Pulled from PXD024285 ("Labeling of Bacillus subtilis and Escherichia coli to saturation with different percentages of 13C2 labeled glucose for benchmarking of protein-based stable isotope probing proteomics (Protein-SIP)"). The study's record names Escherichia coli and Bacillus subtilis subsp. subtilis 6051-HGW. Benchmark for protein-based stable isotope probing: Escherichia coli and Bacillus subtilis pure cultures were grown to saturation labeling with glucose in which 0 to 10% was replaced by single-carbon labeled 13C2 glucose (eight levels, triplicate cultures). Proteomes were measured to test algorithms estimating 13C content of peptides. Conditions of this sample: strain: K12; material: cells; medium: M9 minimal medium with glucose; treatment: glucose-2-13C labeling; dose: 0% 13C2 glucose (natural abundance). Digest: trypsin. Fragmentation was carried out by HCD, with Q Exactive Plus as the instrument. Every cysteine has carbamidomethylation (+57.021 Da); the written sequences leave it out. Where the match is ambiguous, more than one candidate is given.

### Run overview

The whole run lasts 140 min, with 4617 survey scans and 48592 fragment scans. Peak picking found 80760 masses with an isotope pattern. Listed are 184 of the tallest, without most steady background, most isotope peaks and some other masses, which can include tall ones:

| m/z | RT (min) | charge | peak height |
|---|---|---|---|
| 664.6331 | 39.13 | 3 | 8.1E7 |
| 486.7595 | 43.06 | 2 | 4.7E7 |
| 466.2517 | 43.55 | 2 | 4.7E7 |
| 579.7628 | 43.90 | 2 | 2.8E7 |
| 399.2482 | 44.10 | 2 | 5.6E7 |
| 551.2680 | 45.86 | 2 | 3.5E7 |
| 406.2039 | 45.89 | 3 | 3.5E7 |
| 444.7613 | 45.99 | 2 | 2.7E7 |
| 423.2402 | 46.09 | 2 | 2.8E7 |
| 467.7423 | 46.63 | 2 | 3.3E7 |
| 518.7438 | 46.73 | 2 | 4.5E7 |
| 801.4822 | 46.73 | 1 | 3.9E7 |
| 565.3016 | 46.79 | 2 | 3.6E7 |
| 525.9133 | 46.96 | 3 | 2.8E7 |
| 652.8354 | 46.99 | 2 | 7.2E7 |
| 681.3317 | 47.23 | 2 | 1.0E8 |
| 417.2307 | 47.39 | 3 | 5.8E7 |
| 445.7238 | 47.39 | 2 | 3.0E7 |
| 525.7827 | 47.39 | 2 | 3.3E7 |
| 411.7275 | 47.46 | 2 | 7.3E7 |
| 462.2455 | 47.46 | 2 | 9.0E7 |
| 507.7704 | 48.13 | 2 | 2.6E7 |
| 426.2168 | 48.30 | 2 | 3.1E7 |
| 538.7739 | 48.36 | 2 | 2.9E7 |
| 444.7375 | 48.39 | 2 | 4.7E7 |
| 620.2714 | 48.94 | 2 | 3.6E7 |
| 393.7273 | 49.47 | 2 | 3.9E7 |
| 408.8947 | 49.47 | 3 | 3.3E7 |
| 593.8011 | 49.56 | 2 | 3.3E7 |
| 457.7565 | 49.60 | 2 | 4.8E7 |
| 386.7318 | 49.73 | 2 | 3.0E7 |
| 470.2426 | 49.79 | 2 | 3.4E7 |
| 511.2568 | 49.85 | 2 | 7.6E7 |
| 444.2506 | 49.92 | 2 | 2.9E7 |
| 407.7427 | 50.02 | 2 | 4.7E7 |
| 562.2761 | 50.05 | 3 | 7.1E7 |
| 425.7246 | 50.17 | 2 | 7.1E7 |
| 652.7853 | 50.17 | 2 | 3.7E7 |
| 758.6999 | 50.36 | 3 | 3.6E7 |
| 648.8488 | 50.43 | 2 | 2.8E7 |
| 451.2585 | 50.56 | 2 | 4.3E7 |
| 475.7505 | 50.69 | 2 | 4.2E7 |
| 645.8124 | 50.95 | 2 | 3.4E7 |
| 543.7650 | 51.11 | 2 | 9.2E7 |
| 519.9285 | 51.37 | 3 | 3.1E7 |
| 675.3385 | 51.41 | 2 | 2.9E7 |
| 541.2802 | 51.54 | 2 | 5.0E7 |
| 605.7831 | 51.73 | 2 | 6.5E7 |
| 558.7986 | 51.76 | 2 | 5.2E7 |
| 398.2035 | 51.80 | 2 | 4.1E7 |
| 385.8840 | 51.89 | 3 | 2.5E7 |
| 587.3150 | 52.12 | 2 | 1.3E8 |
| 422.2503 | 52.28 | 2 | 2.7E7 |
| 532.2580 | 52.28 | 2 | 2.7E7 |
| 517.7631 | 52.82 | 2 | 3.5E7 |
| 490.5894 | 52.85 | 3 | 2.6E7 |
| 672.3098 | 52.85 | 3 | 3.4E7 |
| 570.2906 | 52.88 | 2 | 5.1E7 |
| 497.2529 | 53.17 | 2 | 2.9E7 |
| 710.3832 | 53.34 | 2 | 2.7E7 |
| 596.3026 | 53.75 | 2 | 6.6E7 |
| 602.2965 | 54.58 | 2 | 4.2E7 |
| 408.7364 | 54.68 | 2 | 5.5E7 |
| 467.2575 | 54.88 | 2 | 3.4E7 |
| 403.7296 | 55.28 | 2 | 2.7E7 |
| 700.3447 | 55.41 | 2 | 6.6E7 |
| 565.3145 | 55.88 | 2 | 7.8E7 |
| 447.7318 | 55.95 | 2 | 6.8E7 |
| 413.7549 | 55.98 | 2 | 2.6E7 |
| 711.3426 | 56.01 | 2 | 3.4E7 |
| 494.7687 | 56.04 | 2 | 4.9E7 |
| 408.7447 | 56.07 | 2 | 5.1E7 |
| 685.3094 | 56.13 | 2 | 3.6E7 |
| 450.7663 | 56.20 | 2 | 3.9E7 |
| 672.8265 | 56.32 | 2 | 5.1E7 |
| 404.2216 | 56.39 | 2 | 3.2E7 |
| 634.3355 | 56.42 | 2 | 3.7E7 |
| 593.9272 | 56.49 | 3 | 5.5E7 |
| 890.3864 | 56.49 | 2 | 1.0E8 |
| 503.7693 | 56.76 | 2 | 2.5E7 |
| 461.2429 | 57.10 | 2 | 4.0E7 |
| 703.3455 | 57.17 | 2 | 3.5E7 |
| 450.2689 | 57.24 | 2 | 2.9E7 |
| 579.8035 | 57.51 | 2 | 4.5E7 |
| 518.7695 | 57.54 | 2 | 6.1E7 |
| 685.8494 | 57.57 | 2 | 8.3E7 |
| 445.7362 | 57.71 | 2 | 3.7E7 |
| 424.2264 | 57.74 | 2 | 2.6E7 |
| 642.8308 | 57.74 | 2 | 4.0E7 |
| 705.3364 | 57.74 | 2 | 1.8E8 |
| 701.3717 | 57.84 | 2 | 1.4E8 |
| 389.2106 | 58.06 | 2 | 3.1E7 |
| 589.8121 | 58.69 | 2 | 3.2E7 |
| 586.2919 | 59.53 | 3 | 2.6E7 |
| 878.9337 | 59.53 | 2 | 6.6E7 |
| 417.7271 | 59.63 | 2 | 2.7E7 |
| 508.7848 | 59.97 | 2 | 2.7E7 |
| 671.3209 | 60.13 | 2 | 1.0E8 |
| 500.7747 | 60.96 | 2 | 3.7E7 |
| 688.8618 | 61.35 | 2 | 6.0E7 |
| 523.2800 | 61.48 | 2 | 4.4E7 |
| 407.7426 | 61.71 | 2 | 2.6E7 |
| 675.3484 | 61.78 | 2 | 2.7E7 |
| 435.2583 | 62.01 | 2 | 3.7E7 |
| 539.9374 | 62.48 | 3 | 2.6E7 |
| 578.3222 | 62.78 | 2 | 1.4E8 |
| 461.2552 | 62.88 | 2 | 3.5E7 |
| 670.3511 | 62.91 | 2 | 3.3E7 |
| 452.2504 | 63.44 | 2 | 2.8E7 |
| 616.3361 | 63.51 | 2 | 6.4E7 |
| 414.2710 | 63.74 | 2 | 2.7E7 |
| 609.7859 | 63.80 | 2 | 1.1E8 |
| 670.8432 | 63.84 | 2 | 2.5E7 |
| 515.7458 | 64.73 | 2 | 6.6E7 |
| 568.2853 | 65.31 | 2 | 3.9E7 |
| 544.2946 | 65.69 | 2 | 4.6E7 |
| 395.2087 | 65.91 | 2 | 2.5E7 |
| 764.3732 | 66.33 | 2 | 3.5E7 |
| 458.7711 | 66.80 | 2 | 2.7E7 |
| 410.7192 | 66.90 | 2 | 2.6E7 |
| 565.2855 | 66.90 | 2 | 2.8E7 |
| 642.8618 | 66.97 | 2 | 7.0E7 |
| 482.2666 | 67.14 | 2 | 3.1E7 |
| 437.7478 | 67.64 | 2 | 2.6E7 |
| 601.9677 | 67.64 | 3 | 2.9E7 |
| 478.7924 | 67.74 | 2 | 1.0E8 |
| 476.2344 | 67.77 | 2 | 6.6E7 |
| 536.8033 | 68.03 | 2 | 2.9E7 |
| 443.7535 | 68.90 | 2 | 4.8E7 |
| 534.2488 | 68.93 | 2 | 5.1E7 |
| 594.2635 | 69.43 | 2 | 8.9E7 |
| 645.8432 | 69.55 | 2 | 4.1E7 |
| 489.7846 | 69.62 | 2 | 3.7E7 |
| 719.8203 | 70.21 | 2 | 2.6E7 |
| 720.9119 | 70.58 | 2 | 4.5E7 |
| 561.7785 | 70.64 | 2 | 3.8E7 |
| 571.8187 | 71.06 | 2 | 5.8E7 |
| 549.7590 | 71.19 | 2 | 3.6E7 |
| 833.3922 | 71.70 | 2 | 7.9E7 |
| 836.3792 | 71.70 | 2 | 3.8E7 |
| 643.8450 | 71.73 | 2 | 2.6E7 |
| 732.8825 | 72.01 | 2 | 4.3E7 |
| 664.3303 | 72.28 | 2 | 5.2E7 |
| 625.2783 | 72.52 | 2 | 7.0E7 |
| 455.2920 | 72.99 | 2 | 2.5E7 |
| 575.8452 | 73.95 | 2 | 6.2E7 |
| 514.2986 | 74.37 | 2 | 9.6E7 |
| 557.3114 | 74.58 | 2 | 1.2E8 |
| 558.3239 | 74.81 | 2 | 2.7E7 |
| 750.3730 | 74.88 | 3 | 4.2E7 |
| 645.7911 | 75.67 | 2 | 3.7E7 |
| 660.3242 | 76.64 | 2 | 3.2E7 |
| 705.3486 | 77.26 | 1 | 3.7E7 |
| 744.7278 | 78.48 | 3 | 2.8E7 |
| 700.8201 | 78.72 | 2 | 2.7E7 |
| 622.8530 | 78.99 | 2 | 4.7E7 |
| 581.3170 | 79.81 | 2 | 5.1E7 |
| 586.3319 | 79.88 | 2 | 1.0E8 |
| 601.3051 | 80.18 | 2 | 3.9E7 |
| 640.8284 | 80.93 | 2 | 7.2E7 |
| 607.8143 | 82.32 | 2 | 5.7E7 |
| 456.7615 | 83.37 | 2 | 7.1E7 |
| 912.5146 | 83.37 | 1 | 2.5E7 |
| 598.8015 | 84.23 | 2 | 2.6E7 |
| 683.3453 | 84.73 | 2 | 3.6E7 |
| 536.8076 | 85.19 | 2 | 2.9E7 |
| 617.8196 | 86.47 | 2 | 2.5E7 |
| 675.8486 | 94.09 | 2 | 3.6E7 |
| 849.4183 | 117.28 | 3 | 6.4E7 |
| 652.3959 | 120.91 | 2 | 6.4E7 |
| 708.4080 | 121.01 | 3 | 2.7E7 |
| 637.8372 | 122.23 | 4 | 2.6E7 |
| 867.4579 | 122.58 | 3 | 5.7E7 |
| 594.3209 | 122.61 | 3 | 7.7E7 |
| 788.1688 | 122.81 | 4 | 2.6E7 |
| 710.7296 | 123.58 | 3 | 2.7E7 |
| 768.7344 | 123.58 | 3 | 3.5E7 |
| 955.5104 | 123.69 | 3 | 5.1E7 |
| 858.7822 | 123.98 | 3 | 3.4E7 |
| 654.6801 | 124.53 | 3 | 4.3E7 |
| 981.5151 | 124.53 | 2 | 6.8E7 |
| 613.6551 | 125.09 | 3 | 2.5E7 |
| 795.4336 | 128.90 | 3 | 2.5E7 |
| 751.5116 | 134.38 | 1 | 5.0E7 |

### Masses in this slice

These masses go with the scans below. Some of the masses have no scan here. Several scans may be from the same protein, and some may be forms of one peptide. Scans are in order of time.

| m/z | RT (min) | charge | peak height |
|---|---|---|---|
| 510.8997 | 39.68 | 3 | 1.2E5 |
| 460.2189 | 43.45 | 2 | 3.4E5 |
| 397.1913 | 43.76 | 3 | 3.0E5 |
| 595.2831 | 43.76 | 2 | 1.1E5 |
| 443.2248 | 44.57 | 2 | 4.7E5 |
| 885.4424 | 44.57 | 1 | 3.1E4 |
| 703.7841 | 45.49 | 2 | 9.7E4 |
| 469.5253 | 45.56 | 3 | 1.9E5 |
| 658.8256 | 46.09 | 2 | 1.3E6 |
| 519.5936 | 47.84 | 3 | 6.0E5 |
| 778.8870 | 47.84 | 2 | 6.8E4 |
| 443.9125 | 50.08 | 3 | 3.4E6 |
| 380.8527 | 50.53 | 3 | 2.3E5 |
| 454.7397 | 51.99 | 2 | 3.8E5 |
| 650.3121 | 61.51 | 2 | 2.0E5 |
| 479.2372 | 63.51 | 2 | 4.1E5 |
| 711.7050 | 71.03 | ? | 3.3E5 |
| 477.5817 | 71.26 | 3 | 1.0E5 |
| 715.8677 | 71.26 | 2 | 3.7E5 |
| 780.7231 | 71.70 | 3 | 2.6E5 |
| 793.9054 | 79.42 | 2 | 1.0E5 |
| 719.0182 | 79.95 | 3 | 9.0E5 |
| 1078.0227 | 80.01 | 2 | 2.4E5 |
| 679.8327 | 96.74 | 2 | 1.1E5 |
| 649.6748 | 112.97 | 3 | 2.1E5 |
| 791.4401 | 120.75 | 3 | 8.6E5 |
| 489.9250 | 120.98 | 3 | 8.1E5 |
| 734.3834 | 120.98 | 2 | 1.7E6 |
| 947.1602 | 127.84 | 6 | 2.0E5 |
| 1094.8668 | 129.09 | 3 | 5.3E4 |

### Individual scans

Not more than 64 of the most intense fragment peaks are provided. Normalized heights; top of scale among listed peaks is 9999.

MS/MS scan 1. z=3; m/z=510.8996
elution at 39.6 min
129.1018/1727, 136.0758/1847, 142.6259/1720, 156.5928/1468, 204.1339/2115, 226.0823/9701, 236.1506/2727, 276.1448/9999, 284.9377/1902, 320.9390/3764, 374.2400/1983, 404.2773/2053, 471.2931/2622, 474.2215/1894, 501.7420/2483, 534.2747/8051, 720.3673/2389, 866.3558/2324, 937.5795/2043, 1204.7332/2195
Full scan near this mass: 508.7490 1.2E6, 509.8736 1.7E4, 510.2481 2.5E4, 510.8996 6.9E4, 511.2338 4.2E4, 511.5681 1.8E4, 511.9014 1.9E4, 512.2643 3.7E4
Putative peptide: unknown

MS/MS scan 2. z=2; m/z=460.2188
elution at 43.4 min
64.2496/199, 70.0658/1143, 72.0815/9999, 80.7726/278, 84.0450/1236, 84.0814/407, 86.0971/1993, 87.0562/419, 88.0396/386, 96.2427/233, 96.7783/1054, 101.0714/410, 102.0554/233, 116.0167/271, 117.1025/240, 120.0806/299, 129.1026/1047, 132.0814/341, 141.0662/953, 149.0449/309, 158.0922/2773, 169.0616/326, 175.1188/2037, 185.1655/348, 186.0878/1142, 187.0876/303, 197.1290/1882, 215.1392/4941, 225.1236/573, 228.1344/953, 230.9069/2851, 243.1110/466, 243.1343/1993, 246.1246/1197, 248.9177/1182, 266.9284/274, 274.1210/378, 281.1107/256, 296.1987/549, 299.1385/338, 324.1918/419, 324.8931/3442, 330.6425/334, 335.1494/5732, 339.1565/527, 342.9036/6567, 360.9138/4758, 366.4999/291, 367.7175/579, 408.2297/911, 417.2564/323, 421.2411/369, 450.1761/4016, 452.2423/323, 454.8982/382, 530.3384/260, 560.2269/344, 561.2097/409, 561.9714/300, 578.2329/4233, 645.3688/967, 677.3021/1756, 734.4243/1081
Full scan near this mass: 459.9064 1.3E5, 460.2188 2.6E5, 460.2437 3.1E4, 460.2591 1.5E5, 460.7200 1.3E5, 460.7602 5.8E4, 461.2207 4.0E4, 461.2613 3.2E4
Putative peptide: ELVQDCR, high, 99%
Source protein: Chaperone protein HscA (hscA, P0A6Z2)
Explained peaks: immonium V at 72.0815, immonium E-H2O at 84.0450, immonium L/I at 86.0971, immonium D at 88.0396, immonium Q at 101.0714, a1 at 102.0554, y1-NH3 at 158.0922, y1 at 175.1188, a2 at 215.1392, b2-H2O at 225.1236, int(VQ) at 228.1344, b2 at 243.1343, y4-NH3++ at 281.1107, b3-H2O at 324.1918, y5-NH3++ at 330.6425, y2 at 335.1494, y5++ at 339.1565, y3 at 450.1761, y4-H2O at 560.2269, y4-NH3 at 561.2097, y4 at 578.2329, y5 at 677.3021

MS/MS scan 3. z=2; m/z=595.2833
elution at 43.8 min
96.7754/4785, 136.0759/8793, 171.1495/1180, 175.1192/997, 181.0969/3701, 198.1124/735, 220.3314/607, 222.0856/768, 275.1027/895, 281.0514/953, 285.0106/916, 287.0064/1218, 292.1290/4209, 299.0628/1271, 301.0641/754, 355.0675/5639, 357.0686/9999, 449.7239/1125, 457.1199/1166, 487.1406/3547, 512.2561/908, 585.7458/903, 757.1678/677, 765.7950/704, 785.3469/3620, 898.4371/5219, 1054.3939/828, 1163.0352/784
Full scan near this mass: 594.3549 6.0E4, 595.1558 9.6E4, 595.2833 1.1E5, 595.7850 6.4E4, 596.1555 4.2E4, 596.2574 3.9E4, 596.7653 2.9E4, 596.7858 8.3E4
Putative peptide: YQLGSEHAER, fairly high, 90%
Source protein: Ribosomal RNA large subunit methyltransferase J (rlmJ, P37634)
Explained peaks: immonium Y at 136.0759, y1 at 175.1192, b2-NH3 at 275.1027, b2 at 292.1290, y8++ at 449.7239, y4 at 512.2561, y7 at 785.3469, y8 at 898.4371

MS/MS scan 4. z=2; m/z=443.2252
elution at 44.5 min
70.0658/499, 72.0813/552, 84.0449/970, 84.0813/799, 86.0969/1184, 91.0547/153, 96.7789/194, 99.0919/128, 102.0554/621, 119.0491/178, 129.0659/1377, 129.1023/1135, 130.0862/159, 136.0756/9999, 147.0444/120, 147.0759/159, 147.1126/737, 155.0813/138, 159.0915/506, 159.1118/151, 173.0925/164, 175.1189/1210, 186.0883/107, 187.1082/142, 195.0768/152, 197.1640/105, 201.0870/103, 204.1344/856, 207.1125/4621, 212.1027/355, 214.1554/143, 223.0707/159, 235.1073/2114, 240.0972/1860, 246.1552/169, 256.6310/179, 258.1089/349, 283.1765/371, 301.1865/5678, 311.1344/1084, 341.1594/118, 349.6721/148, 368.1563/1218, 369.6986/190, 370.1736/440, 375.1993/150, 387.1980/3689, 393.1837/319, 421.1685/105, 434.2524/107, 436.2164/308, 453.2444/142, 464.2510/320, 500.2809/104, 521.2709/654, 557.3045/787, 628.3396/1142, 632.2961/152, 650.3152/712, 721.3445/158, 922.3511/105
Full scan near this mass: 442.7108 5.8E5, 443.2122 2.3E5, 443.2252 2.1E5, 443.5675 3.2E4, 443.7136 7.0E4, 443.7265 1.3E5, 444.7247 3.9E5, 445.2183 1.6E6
Putative peptide: EQAGIPDR, high, 99%
Source protein: Chaperone protein HscA (hscA, P0A6Z2)
Explained peaks: immonium P at 70.0658, immonium E-H2O at 84.0449, immonium L/I at 86.0969, a1 at 102.0554, y1 at 175.1189, b2-H2O at 240.0972, b2 at 258.1089, b3-H2O at 311.1344, b4-H2O at 368.1563, y7-H2O++ at 369.6986, y3-NH3 at 370.1736, y3 at 387.1980, y4 at 500.2809, y5 at 557.3045, y6 at 628.3396
Probable co-eluting peptide: YAEGYPGK (2+), giving y1 at 147.1126, y2 at 204.1344, b2 at 235.1073, y3 at 301.1865, b4 at 421.1685, y4 at 464.2510, y5 at 521.2709, y6 at 650.3152

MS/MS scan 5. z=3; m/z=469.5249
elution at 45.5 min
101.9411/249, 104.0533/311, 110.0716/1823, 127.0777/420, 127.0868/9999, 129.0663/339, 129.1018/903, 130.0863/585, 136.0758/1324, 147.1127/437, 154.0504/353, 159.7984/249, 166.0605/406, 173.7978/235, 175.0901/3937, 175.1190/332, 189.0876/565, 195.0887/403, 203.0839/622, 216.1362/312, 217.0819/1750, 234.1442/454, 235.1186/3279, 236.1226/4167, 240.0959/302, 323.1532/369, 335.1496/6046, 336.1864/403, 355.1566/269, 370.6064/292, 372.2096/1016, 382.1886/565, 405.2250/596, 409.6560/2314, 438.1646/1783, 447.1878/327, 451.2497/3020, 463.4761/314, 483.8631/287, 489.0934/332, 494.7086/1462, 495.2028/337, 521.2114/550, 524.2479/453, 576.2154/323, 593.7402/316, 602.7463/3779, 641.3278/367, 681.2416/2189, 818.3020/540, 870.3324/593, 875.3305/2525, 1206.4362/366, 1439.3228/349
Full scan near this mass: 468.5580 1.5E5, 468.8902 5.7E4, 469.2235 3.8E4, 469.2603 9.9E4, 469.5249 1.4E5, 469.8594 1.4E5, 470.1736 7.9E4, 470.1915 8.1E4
Putative peptide: AMSEIGHCADCR, high, 99%
Source protein: Recombination protein RecR (recR, P0A7H8)
Explained peaks: immonium M at 104.0533, immonium H at 110.0716, a2 at 175.0901, y1 at 175.1190, int(GH) at 195.0887, b2 at 203.0839, y3-NH3++ at 217.0819, y2 at 335.1496, y6++ at 409.6560, y7++ at 438.1646, y8++ at 494.7086, y4 at 521.2114, y10-H2O++ at 593.7402, y10++ at 602.7463, y5 at 681.2416, y6 at 818.3020, y7 at 875.3305

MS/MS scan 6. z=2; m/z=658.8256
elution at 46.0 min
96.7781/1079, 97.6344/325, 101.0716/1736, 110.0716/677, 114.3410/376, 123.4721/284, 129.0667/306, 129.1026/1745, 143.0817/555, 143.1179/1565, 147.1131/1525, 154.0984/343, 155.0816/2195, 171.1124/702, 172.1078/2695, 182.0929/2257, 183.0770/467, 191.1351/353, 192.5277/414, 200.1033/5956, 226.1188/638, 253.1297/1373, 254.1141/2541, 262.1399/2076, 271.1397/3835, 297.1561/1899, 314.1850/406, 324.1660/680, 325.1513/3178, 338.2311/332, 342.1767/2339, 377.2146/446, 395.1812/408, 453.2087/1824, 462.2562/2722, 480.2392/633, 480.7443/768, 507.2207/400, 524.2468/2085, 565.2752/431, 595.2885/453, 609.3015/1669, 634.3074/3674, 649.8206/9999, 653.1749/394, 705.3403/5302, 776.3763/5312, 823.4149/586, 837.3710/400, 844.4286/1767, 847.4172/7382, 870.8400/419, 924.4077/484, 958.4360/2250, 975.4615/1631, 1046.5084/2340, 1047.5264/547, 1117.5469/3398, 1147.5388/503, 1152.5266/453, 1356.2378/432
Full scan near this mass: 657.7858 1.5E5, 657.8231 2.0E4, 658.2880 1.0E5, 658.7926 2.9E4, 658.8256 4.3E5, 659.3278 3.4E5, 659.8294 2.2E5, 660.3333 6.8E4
Putative peptide: QAAAQAAAGDSLDK, high, 99%
Source protein: Signal peptidase I (lepB, P00803)
Explained peaks: a1 at 101.0716, int(AG) at 129.0667, y1-H2O at 129.1026, int(AA) at 143.0817, y1 at 147.1131, a2 at 172.1078, b2-H2O at 182.0929, b2-NH3 at 183.0770, b2 at 200.1033, b3-H2O at 253.1297, b3-NH3 at 254.1141, y2 at 262.1399, b3 at 271.1397, b4-H2O at 324.1660, b4-NH3 at 325.1513, b4 at 342.1767, b5-NH3 at 453.2087, y4 at 462.2562, b6-NH3 at 524.2468, b7-NH3 at 595.2885, y6 at 634.3074, precursor-H2O++ at 649.8206, y7 at 705.3403, y8 at 776.3763, y9 at 847.4172, b11-H2O at 924.4077, y10-NH3 at 958.4360, y10 at 975.4615, y11 at 1046.5084, y12 at 1117.5469, b13-H2O at 1152.5266

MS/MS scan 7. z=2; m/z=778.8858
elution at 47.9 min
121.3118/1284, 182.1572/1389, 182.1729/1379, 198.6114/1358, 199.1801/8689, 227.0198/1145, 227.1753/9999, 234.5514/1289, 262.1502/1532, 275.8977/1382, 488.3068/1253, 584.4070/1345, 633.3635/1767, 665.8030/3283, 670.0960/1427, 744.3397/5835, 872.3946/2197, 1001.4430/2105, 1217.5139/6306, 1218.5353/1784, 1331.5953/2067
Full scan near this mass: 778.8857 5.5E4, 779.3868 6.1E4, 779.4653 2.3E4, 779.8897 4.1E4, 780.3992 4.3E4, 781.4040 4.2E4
Putative peptide: IIISEEQGSNSHSR, fairly high, 90%
Source protein: Polyphosphate kinase (ppk, P0A7B2)
Explained peaks: a2 at 199.1801, b2 at 227.1753, y2 at 262.1502, y12++ at 665.8030, y7 at 744.3397, y8 at 872.3946, y9 at 1001.4430, y11 at 1217.5139

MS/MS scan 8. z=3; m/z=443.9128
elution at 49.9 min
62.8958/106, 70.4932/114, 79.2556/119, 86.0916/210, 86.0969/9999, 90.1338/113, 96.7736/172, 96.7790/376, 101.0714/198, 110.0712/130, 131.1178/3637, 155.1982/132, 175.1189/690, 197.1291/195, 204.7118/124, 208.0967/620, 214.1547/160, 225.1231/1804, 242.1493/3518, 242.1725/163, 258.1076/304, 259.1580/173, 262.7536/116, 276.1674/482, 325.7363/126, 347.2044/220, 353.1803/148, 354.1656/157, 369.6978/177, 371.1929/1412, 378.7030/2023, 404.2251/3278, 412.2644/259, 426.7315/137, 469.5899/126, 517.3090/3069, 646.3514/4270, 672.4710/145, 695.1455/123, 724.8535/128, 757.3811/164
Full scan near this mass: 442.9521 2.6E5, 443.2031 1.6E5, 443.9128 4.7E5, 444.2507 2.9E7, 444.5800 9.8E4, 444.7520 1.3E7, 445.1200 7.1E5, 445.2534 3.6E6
Putative peptide: GSLAGVDGRLQTR, fairly high, 85%
Source protein: Single-stranded DNA-binding protein A (ssbA, P37455, Bacillus subtilis)
Explained peaks: immonium L/I at 86.0969, immonium Q at 101.0714, y1 at 175.1189, int(LQ-CO) at 214.1547, int(LQ) at 242.1493, y4++ at 259.1580, y2 at 276.1674, y3 at 404.2251, y4 at 517.3090

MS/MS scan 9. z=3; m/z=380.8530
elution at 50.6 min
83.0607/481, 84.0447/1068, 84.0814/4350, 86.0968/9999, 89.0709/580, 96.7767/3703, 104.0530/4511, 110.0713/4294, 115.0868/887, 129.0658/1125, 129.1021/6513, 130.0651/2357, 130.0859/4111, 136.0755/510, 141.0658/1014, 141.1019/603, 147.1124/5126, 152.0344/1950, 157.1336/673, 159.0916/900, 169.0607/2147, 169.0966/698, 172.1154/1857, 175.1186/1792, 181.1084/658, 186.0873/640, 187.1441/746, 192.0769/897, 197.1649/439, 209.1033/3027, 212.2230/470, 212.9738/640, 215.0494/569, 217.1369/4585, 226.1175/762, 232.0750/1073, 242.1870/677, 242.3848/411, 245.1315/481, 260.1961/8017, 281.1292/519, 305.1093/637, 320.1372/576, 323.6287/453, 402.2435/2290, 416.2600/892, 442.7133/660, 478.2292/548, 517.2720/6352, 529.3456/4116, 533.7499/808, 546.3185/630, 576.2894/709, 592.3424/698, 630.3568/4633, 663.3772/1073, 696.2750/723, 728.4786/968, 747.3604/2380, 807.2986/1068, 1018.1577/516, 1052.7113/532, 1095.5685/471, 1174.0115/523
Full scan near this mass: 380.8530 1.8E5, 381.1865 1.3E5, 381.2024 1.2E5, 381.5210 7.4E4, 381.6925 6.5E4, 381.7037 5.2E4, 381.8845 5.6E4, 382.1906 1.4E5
Putative peptide: GQAHWEGDIK, high, 99%
Source protein: Peroxiredoxin OsmC (osmC, P0C0L2)
Explained peaks: immonium E-H2O at 84.0447, immonium K-NH3 at 84.0814, immonium L/I at 86.0968, immonium H at 110.0713, y1-H2O at 129.1021, y1-NH3 at 130.0859, y1 at 147.1124, immonium W at 159.0916, b2-NH3 at 169.0607, b2 at 186.0873, y2-H2O at 242.1870, y2 at 260.1961, y7++ at 442.7133, y8++ at 478.2292, y9-NH3++ at 533.7499, y6 at 747.3604

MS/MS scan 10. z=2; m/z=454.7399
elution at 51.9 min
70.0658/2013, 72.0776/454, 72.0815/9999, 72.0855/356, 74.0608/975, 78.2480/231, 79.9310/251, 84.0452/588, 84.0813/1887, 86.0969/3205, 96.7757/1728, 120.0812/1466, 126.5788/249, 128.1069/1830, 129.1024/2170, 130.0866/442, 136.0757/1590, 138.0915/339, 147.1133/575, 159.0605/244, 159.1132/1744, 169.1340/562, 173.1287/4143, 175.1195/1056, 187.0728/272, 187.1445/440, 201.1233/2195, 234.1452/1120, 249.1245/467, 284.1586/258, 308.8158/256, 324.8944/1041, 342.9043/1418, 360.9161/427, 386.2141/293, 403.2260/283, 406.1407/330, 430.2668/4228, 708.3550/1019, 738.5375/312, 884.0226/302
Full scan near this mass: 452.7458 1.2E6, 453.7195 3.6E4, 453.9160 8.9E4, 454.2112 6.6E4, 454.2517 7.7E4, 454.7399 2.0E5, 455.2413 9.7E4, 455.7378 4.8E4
Putative peptide: VTYDPVSK, fairly high, 95%
Source protein: Signal peptidase I (lepB, P00803)
Explained peaks: immonium P at 70.0658, immonium V at 72.0815, immonium T at 74.0608, immonium K-NH3 at 84.0813, y1-H2O at 129.1024, y1-NH3 at 130.0866, immonium Y at 136.0757, y1 at 147.1133, a2 at 173.1287, b2 at 201.1233, y2 at 234.1452, int(PVS) at 284.1586, y4 at 430.2668, y6 at 708.3550

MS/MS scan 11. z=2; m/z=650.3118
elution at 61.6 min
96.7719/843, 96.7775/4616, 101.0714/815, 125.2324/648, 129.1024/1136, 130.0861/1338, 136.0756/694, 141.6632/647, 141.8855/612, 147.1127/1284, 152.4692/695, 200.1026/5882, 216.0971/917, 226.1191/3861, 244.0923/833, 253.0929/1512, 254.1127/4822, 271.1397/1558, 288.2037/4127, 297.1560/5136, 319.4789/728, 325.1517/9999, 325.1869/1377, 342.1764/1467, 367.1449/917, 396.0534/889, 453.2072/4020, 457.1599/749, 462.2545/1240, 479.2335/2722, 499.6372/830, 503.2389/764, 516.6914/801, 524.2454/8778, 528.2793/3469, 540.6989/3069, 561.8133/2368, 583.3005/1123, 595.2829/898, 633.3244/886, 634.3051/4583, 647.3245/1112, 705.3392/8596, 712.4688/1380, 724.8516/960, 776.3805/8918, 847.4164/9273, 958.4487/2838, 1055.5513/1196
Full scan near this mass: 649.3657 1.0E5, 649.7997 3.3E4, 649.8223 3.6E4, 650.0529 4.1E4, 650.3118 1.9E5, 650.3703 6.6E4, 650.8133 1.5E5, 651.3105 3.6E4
Relative to scan 6, the neutral mass is about 17.03 Da lighter. Shared peaks include scan 6's y1, y4, y6, y7, y8 and y9. Moved by the same mass: that scan's b3 to 254.1127, b4 to 325.1517.
Putative peptide: [-17.0265]-QAAAQAAAGDSLDK, high, 99%
Source protein: Signal peptidase I (lepB, P00803)
Explained peaks: immonium Q at 101.0714, y1-H2O at 129.1024, y1-NH3 at 130.0861, y1 at 147.1127, int(AQ) at 200.1026, a3 at 226.1191, int(AGD) at 244.0923, b3 at 254.1127, int(AAQ) at 271.1397, a4 at 297.1560, b4 at 325.1517, int(AAAQ) at 342.1764, b5 at 453.2072, y4 at 462.2545, y10-H2O++ at 479.2335, b6 at 524.2454, b7 at 595.2829, y6 at 634.3051, y7 at 705.3392, y8 at 776.3805, y9 at 847.4164, y10-NH3 at 958.4487

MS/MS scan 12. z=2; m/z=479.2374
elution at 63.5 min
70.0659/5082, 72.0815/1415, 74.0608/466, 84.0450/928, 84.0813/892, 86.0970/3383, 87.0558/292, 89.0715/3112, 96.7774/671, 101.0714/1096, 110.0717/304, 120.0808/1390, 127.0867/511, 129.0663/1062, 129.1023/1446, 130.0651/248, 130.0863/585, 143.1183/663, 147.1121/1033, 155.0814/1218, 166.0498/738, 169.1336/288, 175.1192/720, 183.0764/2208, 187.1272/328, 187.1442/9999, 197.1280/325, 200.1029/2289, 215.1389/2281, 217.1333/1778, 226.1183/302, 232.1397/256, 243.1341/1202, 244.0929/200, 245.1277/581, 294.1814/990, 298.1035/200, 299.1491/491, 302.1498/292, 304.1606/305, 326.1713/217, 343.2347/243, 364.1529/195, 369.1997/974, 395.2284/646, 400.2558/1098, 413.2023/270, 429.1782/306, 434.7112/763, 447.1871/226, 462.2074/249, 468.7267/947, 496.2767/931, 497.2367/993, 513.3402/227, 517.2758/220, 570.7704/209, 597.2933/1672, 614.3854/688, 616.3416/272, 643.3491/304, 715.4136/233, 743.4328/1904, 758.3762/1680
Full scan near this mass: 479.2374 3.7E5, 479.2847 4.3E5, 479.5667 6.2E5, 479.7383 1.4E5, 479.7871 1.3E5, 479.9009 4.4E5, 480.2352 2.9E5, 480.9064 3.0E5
Putative peptide: AQDFTTFK, high, 99%
Source protein: Chaperone protein HscA (hscA, P0A6Z2)
Explained peaks: immonium T at 74.0608, immonium Q-NH3 at 84.0450, immonium K-NH3 at 84.0813, immonium Q at 101.0714, immonium F at 120.0808, y1-H2O at 129.1023, y1-NH3 at 130.0863, y1 at 147.1121, b2-NH3 at 183.0764, b2 at 200.1029, y2 at 294.1814, b3-NH3 at 298.1035, y3 at 395.2284, y7-H2O++ at 434.7112, b4 at 462.2074, y4 at 496.2767, y5 at 643.3491, y6 at 758.3762
Probable co-eluting peptide: TIETIGPVK (2+), giving b2 at 215.1389, y3 at 343.2347, y4 at 400.2558, y5 at 513.3402, y6 at 614.3854, y7 at 743.4328

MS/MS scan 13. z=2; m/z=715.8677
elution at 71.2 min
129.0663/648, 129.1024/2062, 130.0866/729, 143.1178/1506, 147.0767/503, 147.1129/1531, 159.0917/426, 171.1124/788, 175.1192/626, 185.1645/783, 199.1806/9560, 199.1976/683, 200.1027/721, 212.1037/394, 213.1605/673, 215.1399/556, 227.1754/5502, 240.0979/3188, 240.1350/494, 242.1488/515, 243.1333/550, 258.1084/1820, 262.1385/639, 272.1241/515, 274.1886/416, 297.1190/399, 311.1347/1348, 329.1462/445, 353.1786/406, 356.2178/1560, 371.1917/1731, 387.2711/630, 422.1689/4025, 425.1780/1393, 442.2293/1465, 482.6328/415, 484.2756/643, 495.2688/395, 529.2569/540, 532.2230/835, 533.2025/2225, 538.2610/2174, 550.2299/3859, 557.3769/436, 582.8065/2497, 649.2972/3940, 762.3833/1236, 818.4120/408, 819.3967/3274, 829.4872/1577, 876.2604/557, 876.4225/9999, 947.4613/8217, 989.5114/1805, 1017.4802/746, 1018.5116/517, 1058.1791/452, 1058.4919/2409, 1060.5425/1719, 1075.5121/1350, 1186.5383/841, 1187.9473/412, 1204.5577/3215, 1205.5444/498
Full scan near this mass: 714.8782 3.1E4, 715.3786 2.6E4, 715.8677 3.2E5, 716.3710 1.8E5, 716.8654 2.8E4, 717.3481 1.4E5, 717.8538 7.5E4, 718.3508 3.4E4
Putative peptide: LLEQAGGLVQCDK, high, 99%
Source protein: Glutathione import ATP-binding protein GsiA (gsiA, Q8X6W1)
Explained peaks: int(AG) at 129.0663, y1-H2O at 129.1024, y1-NH3 at 130.0866, int(GL-CO) at 143.1178, y1 at 147.1129, int(GL) at 171.1124, int(LV-CO) at 185.1645, a2 at 199.1806, int(QA) at 200.1027, int(LV) at 213.1605, int(LE-CO) at 215.1399, b2 at 227.1754, int(EQ-H2O) at 240.0979, int(LE) at 243.1333, int(EQ) at 258.1084, y2 at 262.1385, int(EQA-H2O) at 311.1347, int(EQA) at 329.1462, int(LEQ-H2O) at 353.1786, b3 at 356.2178, int(LEQ) at 371.1917, y3 at 422.1689, int(LEQA) at 442.2293, b4 at 484.2756, y10-H2O++ at 529.2569, y4-H2O at 532.2230, y4-NH3 at 533.2025, y10++ at 538.2610, y4 at 550.2299, y5 at 649.2972, y6 at 762.3833, y7 at 819.3967, y8 at 876.4225, y9 at 947.4613, y10-NH3 at 1058.4919, y10 at 1075.5121, y11-H2O at 1186.5383, y11 at 1204.5577

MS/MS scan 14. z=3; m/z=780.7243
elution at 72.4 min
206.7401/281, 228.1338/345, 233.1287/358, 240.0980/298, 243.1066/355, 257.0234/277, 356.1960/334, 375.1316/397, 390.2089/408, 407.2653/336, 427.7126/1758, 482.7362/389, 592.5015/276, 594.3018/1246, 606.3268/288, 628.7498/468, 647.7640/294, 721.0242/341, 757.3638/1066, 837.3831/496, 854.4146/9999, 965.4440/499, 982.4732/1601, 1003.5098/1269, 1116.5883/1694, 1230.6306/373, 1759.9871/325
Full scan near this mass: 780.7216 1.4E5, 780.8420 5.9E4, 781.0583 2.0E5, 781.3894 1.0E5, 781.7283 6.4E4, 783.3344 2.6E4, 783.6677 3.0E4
Putative peptide: GKGTVSTESGVLNQQPYGFNTR, fairly high, 90%
Source protein: Peroxiredoxin OsmC (osmC, P0C0L2)
Explained peaks: int(LN) at 228.1338, int(NQ) at 243.1066, y3 at 390.2089, y7++ at 427.7126, y8-H2O++ at 482.7362, y5 at 594.3018, y6 at 757.3638, y7-NH3 at 837.3831, y7 at 854.4146, y8-NH3 at 965.4440, y8 at 982.4732, b11 at 1003.5098, b12 at 1116.5883, b13 at 1230.6306

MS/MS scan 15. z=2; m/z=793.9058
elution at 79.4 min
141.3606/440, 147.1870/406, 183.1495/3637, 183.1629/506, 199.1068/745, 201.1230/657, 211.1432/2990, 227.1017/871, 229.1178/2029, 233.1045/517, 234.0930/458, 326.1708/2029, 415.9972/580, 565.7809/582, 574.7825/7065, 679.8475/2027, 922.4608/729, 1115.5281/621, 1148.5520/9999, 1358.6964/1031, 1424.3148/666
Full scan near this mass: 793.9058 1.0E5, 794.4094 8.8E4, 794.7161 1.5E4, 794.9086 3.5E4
Putative peptide: VEPLPESEYSAPLR, fairly high, 90%
Source protein: Phosphoglycerol transferase I (mdoB, Q8XB59)
Explained peaks: int(PL-CO) at 183.1495, int(EP-CO) at 199.1068, a2 at 201.1230, int(PL) at 211.1432, int(EP) at 227.1017, b2 at 229.1178, b3 at 326.1708, y10-H2O++ at 565.7809, y10++ at 574.7825, y12++ at 679.8475, y8 at 922.4608, y10 at 1148.5520, y12 at 1358.6964

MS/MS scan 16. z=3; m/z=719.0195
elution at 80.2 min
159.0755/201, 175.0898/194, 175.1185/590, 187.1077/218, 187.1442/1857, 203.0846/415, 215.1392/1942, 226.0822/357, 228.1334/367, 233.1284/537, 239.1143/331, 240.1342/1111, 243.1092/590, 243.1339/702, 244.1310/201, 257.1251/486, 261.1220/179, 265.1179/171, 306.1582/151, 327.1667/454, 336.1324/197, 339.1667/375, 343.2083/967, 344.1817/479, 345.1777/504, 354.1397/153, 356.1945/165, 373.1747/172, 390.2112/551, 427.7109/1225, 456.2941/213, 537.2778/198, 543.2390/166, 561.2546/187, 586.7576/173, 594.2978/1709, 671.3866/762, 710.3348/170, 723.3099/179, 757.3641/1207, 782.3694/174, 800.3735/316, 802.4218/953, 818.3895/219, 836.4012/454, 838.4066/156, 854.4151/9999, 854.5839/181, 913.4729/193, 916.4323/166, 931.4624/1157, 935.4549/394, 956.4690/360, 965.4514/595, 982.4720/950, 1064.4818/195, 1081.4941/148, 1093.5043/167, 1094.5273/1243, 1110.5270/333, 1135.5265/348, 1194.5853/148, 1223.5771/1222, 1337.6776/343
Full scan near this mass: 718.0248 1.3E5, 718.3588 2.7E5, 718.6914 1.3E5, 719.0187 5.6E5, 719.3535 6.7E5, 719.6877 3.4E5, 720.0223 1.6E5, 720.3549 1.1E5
Compared with scan 14, this peptide measures about 185.11 Da lighter. Recurring here: scan 14's y3, y5, y6, y7, y7++ and y8. Shifted by that mass: scan 14's b11 to 818.3895 (b9 here), b12 to 931.4624 (b10 here).
Putative peptide: GTVSTESGVLNQQPYGFNTR, high, 99%
Source protein: Peroxiredoxin OsmC (osmC, P0C0L2)
Explained peaks: b2 at 159.0755, y1 at 175.1185, int(VS) at 187.1077, int(LN) at 228.1334, int(PY-CO) at 233.1284, b3-H2O at 240.1342, int(NQ) at 243.1092, int(SGV) at 244.1310, int(QQ) at 257.1251, int(PY) at 261.1220, b4-H2O at 327.1667, b4 at 345.1777, int(LNQ) at 356.1945, int(ESGV) at 373.1747, y3 at 390.2112, y7++ at 427.7109, y4 at 537.2778, y5 at 594.2978, y6 at 757.3641, y14-NH3++ at 782.3694, b9-H2O at 800.3735, b9 at 818.3895, y7-H2O at 836.4012, y7 at 854.4151, b10-H2O at 913.4729, b10 at 931.4624, y8-NH3 at 965.4514, y8 at 982.4720, y9-NH3 at 1093.5043, y9 at 1110.5270, y11 at 1337.6776

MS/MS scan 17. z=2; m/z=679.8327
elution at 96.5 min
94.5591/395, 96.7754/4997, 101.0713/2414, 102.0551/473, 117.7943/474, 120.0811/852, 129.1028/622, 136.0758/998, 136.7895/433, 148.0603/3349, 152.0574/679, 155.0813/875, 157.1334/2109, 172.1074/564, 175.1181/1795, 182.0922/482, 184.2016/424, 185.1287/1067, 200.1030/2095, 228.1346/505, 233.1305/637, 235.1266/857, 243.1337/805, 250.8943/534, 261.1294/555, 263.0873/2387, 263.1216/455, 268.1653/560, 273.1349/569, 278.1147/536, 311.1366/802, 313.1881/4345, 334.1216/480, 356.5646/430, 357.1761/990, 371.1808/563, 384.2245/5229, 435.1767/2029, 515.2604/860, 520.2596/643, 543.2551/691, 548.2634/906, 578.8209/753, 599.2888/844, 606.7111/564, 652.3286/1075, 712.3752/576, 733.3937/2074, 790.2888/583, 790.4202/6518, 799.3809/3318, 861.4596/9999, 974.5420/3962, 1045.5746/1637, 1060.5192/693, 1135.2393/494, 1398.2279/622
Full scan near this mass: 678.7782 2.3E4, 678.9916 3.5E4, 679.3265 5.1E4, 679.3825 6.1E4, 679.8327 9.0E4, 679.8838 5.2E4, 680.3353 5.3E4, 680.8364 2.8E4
Putative peptide: AIQAFYDRGCR as its M+2 isotope, fairly high, 95%
Source protein: Uncharacterized protein YxjG (yxjG, P42318, Bacillus subtilis)
Explained peaks: immonium Q at 101.0713, immonium F at 120.0811, immonium Y at 136.0758, a2 at 157.1334, y1 at 175.1181, b2 at 185.1287, b3 at 313.1881, b4 at 384.2245, y4 at 548.2634

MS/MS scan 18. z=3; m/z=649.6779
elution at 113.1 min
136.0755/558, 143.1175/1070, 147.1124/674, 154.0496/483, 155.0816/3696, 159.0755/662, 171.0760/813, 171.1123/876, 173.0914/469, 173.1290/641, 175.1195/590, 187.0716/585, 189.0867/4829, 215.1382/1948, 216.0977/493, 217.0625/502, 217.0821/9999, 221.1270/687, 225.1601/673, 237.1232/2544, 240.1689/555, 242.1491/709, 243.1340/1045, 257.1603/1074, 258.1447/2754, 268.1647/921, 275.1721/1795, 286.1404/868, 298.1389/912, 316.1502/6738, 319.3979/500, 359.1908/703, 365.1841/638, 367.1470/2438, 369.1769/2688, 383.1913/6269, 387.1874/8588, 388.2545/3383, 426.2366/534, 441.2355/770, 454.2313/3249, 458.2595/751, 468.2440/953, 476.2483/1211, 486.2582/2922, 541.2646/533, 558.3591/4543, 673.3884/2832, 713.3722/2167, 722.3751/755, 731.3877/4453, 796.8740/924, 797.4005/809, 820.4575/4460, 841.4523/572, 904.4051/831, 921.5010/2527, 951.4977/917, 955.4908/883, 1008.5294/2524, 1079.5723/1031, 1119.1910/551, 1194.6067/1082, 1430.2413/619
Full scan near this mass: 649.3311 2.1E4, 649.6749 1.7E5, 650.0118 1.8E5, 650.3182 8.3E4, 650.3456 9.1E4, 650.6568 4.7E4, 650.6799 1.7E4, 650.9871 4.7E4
Putative peptide: SEVAVPGIDASTFDGIIQK, fairly high, 90%
Source protein: Peroxiredoxin OsmC (osmC, P0C0L2)
Explained peaks: int(VA-CO) at 143.1175, y1 at 147.1124, int(PG) at 155.0816, int(AS) at 159.0755, int(VA) at 171.1123, int(DA) at 187.0716, a2 at 189.0867, b2 at 217.0821, int(IQ) at 242.1491, y2-H2O at 257.1603, y2-NH3 at 258.1447, int(AVP) at 268.1647, y2 at 275.1721, int(GID) at 286.1404, b3-H2O at 298.1389, b3 at 316.1502, a4 at 359.1908, b4-H2O at 369.1769, int(PGID) at 383.1913, b4 at 387.1874, y3 at 388.2545, int(PGIDA) at 454.2313, a5 at 458.2595, b5-H2O at 468.2440, b5 at 486.2582, int(PGIDAS) at 541.2646, y5 at 558.3591, y6 at 673.3884, y14-H2O++ at 722.3751, y14++ at 731.3877, y7 at 820.4575, y8 at 921.5010, y9 at 1008.5294, y10 at 1079.5723, y11 at 1194.6067

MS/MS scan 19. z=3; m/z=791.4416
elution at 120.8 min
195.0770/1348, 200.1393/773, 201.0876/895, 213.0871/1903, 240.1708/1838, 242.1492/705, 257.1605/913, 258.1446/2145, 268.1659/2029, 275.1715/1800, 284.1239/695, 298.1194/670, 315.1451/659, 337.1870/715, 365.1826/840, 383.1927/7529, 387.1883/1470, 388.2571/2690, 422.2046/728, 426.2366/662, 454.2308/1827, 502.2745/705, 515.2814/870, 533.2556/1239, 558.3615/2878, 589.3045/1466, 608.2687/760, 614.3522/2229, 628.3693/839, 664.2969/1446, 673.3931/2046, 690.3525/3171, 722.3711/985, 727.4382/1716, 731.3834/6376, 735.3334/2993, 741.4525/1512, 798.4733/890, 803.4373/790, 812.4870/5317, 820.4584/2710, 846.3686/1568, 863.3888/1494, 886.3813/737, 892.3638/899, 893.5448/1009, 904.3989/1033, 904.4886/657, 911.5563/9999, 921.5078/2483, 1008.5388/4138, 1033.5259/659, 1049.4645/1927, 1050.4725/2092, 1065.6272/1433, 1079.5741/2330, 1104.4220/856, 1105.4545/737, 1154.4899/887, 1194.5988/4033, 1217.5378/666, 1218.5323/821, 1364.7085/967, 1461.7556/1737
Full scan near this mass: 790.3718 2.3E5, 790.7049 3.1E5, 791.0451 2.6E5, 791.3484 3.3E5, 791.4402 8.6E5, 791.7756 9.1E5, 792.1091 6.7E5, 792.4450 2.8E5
Relative to scan 18, this peptide measures about 425.29 Da heavier. The peaks in common include scan 18's y5, y6, y7, y8, y9, y10, y11 and y14++. Moved by the same mass: scan 18's b3 to 741.4525 (b7 here), b4 to 812.4870 (b8 here), b5 to 911.5563 (b9 here).
Putative peptide: IALKSEVAVPGIDASTFDGIIQK, high, 99%
Source protein: Peroxiredoxin OsmC (osmC, P0C0L2)
Explained peaks: int(IQ) at 242.1492, y2-H2O at 257.1605, y2-NH3 at 258.1446, int(AVP) at 268.1659, y2 at 275.1715, int(PGID) at 383.1927, int(SEVA) at 387.1883, y3 at 388.2571, int(PGIDA) at 454.2308, y5 at 558.3615, y6 at 673.3931, y14-H2O++ at 722.3711, y14++ at 731.3834, b7 at 741.4525, y7-NH3 at 803.4373, b8 at 812.4870, y7 at 820.4584, b9-H2O at 893.5448, y8-NH3 at 904.4886, b9 at 911.5563, y8 at 921.5078, y9 at 1008.5388, b11 at 1065.6272, y10 at 1079.5741, y11 at 1194.5988, y13 at 1364.7085, y14 at 1461.7556

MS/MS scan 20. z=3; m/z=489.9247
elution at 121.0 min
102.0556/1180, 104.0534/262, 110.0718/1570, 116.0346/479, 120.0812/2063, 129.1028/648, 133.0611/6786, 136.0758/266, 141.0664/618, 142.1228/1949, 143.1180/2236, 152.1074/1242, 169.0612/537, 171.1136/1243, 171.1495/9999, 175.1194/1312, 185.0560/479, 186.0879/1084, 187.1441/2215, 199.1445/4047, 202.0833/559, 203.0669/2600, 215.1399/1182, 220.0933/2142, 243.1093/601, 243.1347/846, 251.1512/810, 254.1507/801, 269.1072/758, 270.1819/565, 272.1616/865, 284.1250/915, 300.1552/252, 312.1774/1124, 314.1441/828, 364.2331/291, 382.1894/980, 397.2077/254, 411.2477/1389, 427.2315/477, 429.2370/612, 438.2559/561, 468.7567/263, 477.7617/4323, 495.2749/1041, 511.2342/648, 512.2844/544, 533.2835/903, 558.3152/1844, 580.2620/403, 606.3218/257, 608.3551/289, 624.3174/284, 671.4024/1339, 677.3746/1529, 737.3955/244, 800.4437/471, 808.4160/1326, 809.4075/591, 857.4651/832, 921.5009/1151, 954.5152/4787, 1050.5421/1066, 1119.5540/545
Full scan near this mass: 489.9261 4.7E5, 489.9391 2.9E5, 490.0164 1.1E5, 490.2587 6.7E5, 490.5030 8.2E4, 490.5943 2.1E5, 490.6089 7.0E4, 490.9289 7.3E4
Putative peptide: VVANQIIHMLESN, high, 99%
Source protein: Shikimate kinase 1 (aroK, P0A6D9)
Explained peaks: immonium E at 102.0556, immonium M at 104.0534, immonium H at 110.0718, y1-NH3 at 116.0346, y1 at 133.0611, a2 at 171.1495, b2 at 199.1445, y2-H2O at 202.0833, y2-NH3 at 203.0669, y2 at 220.0933, b3 at 270.1819, int(ANQ) at 314.1441, int(IIH) at 364.2331, int(IHM) at 382.1894, int(ANQI) at 427.2315, b8++ at 438.2559, int(IIHM) at 495.2749, int(HMLE) at 511.2342, b5 at 512.2844
Probable co-eluting peptide: LTGLEPGELFVHR (3+), giving y1 at 175.1194, b2 at 215.1399, b3 at 272.1616, y2 at 312.1774, y3 at 411.2477, y4 at 558.3152, y5 at 671.4024, y6 at 800.4437, y7 at 857.4651, y8 at 954.5152

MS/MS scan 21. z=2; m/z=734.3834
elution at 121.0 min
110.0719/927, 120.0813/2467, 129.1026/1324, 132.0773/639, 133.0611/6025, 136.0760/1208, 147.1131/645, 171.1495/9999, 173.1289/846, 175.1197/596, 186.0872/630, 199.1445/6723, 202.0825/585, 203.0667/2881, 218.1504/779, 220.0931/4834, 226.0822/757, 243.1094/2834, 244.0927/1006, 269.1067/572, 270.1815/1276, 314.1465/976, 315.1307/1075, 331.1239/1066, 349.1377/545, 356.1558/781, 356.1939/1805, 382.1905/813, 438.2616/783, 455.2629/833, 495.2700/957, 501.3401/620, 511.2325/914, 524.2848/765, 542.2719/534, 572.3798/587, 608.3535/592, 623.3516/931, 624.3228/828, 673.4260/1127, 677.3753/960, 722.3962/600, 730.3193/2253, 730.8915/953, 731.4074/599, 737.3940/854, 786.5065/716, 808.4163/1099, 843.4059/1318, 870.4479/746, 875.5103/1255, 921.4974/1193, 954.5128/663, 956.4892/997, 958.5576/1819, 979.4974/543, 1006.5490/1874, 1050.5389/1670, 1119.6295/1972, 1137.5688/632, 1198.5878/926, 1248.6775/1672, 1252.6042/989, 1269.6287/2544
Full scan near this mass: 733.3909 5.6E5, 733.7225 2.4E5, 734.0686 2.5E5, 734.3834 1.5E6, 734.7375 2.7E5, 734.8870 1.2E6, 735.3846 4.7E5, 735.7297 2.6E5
Same neutral mass as scan 20, in a different charge state and at about the same time. Shared peaks include that scan's b2, b3, b8++, y1 and y2.
Putative peptide: VVANQIIHMLESN, high, 99%
Source protein: Shikimate kinase 1 (aroK, P0A6D9)
Explained peaks: immonium H at 110.0719, y1 at 133.0611, a2 at 171.1495, int(AN) at 186.0872, b2 at 199.1445, y2-H2O at 202.0825, y2-NH3 at 203.0667, y2 at 220.0931, int(HM) at 269.1067, b3 at 270.1815, int(ANQ) at 314.1465, y3-H2O at 331.1239, y3 at 349.1377, int(IHM) at 382.1905, b8++ at 438.2616, b9-NH3++ at 495.2700, int(HMLE) at 511.2325, y6 at 730.3193, y7 at 843.4059, b8 at 875.5103, y8 at 956.4892, b9 at 1006.5490, b10 at 1119.6295, y10 at 1198.5878, b11 at 1248.6775, y11-NH3 at 1252.6042, y11 at 1269.6287
Probable co-eluting peptide: NQLVVSVPSGNFGDLTAGLLAK (3+), giving y1 at 147.1131, y2 at 218.1504, b2 at 243.1094, b3 at 356.1939, b4 at 455.2629, y5 at 501.3401, y6 at 572.3798, y7 at 673.4260, y8 at 786.5065, y10 at 958.5576

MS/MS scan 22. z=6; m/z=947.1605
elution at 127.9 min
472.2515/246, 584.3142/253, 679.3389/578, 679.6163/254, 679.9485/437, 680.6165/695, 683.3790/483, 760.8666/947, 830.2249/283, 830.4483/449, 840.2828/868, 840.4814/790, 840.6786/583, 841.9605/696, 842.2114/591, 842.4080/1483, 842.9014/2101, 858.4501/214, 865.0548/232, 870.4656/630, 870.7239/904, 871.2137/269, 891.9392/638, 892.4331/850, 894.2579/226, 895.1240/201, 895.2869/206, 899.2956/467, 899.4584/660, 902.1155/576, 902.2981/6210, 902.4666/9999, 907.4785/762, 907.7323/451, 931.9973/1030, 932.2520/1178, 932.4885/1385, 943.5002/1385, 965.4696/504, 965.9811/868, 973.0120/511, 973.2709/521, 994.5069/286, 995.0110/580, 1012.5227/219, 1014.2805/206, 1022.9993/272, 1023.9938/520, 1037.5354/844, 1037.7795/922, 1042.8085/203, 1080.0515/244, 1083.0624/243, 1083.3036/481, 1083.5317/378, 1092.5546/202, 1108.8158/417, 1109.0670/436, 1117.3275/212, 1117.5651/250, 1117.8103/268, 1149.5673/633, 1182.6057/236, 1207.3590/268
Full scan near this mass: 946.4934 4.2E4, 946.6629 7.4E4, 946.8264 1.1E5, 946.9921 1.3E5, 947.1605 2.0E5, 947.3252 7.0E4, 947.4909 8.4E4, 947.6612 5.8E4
Putative peptide: not identified

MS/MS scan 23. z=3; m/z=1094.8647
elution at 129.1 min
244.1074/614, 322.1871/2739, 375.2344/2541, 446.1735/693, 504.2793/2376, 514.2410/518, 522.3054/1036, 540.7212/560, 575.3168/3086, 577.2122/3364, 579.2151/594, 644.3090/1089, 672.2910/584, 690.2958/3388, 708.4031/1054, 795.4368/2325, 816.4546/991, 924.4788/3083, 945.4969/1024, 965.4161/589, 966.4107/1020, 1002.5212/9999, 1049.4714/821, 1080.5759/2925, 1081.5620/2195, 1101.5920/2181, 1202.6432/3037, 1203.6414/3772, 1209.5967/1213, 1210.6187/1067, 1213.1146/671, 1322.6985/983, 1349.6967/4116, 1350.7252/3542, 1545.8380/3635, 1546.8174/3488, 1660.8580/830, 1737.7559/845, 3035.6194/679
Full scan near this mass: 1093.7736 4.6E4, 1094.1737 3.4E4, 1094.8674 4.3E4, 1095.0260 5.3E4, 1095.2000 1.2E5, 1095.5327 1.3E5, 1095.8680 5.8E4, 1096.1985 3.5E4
Putative peptide: GADMAMIFQEPMTSLNPVFTVGEQIAESIR, fairly high, 90%
Source protein: Glutathione import ATP-binding protein GsiA (gsiA, Q8X6W1)
Explained peaks: y3 at 375.2344, b5 at 446.1735, y4 at 504.2793, y5 at 575.3168, b6 at 577.2122, int(PMTSLN) at 644.3090, b7-H2O at 672.2910, b7 at 690.2958, y7 at 816.4546, y8 at 945.4969, b9 at 965.4161, y9 at 1002.5212, y10 at 1101.5920, y11 at 1202.6432, y11 isotope at 1203.6414, y12 at 1349.6967, y14 at 1545.8380, b16 at 1737.7559

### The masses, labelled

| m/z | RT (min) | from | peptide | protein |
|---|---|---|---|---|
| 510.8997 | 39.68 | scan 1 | unknown | - |
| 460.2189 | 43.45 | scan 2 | ELVQDCR | hscA |
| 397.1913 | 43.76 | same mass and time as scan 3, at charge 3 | YQLGSEHAER | rlmJ |
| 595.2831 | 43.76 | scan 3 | YQLGSEHAER | rlmJ |
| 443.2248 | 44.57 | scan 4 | EQAGIPDR | hscA |
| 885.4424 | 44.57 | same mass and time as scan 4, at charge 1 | EQAGIPDR | hscA |
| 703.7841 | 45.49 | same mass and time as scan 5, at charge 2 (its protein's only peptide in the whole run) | AMSEIGHCADCR | recR (rests on one peptide) |
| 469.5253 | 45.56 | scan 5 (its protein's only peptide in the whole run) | AMSEIGHCADCR | recR (rests on one peptide) |
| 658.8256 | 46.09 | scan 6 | QAAAQAAAGDSLDK | lepB |
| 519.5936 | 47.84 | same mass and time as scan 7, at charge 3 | IIISEEQGSNSHSR | ppk |
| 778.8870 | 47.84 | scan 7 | IIISEEQGSNSHSR | ppk |
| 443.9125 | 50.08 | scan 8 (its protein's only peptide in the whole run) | GSLAGVDGRLQTR | ssbA (rests on one peptide) |
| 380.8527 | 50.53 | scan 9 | GQAHWEGDIK | osmC |
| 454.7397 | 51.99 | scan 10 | VTYDPVSK | lepB |
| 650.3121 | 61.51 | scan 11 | [-17.0265]-QAAAQAAAGDSLDK | lepB |
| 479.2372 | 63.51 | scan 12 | AQDFTTFK | hscA |
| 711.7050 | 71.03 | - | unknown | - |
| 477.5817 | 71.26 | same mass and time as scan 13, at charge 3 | LLEQAGGLVQCDK | gsiA |
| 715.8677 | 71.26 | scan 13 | LLEQAGGLVQCDK | gsiA |
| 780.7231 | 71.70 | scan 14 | GKGTVSTESGVLNQQPYGFNTR | osmC |
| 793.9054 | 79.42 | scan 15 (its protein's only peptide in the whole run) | VEPLPESEYSAPLR | mdoB (rests on one peptide) |
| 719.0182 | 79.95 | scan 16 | GTVSTESGVLNQQPYGFNTR | osmC |
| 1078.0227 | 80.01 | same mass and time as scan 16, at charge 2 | GTVSTESGVLNQQPYGFNTR | osmC |
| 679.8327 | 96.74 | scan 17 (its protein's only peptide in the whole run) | AIQAFYDRGCR as its M+2 isotope | yxjG (rests on one peptide) |
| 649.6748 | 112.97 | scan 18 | SEVAVPGIDASTFDGIIQK | osmC |
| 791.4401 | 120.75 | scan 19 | IALKSEVAVPGIDASTFDGIIQK | osmC |
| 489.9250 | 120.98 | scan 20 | VVANQIIHMLESN | aroK |
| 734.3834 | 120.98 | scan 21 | VVANQIIHMLESN | aroK |
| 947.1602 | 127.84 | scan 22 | unknown | - |
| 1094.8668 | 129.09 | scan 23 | GADMAMIFQEPMTSLNPVFTVGEQIAESIR | gsiA |

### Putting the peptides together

- Scans 2, 4 and 12: 3 peptides of Chaperone protein HscA (hscA, P0A6Z2). These scans cover residues 251-258, 420-427 and 443-449 of its 616 residues.
- Scans 6, 10 and 11: 2 peptides of Signal peptidase I (lepB, P00803). These scans cover residues 35-48 and 156-163 of its 324 residues.
- Scans 9, 14, 16, 18 and 19: 5 peptides of Peroxiredoxin OsmC (osmC, P0C0L2). These scans cover residues 7-16, 18-39 and 98-120 of its 143 residues.
- Scans 13 and 23: 2 peptides of Glutathione import ATP-binding protein GsiA (gsiA, Q8X6W1). These scans cover residues 65-77 and 103-132 of its 623 residues.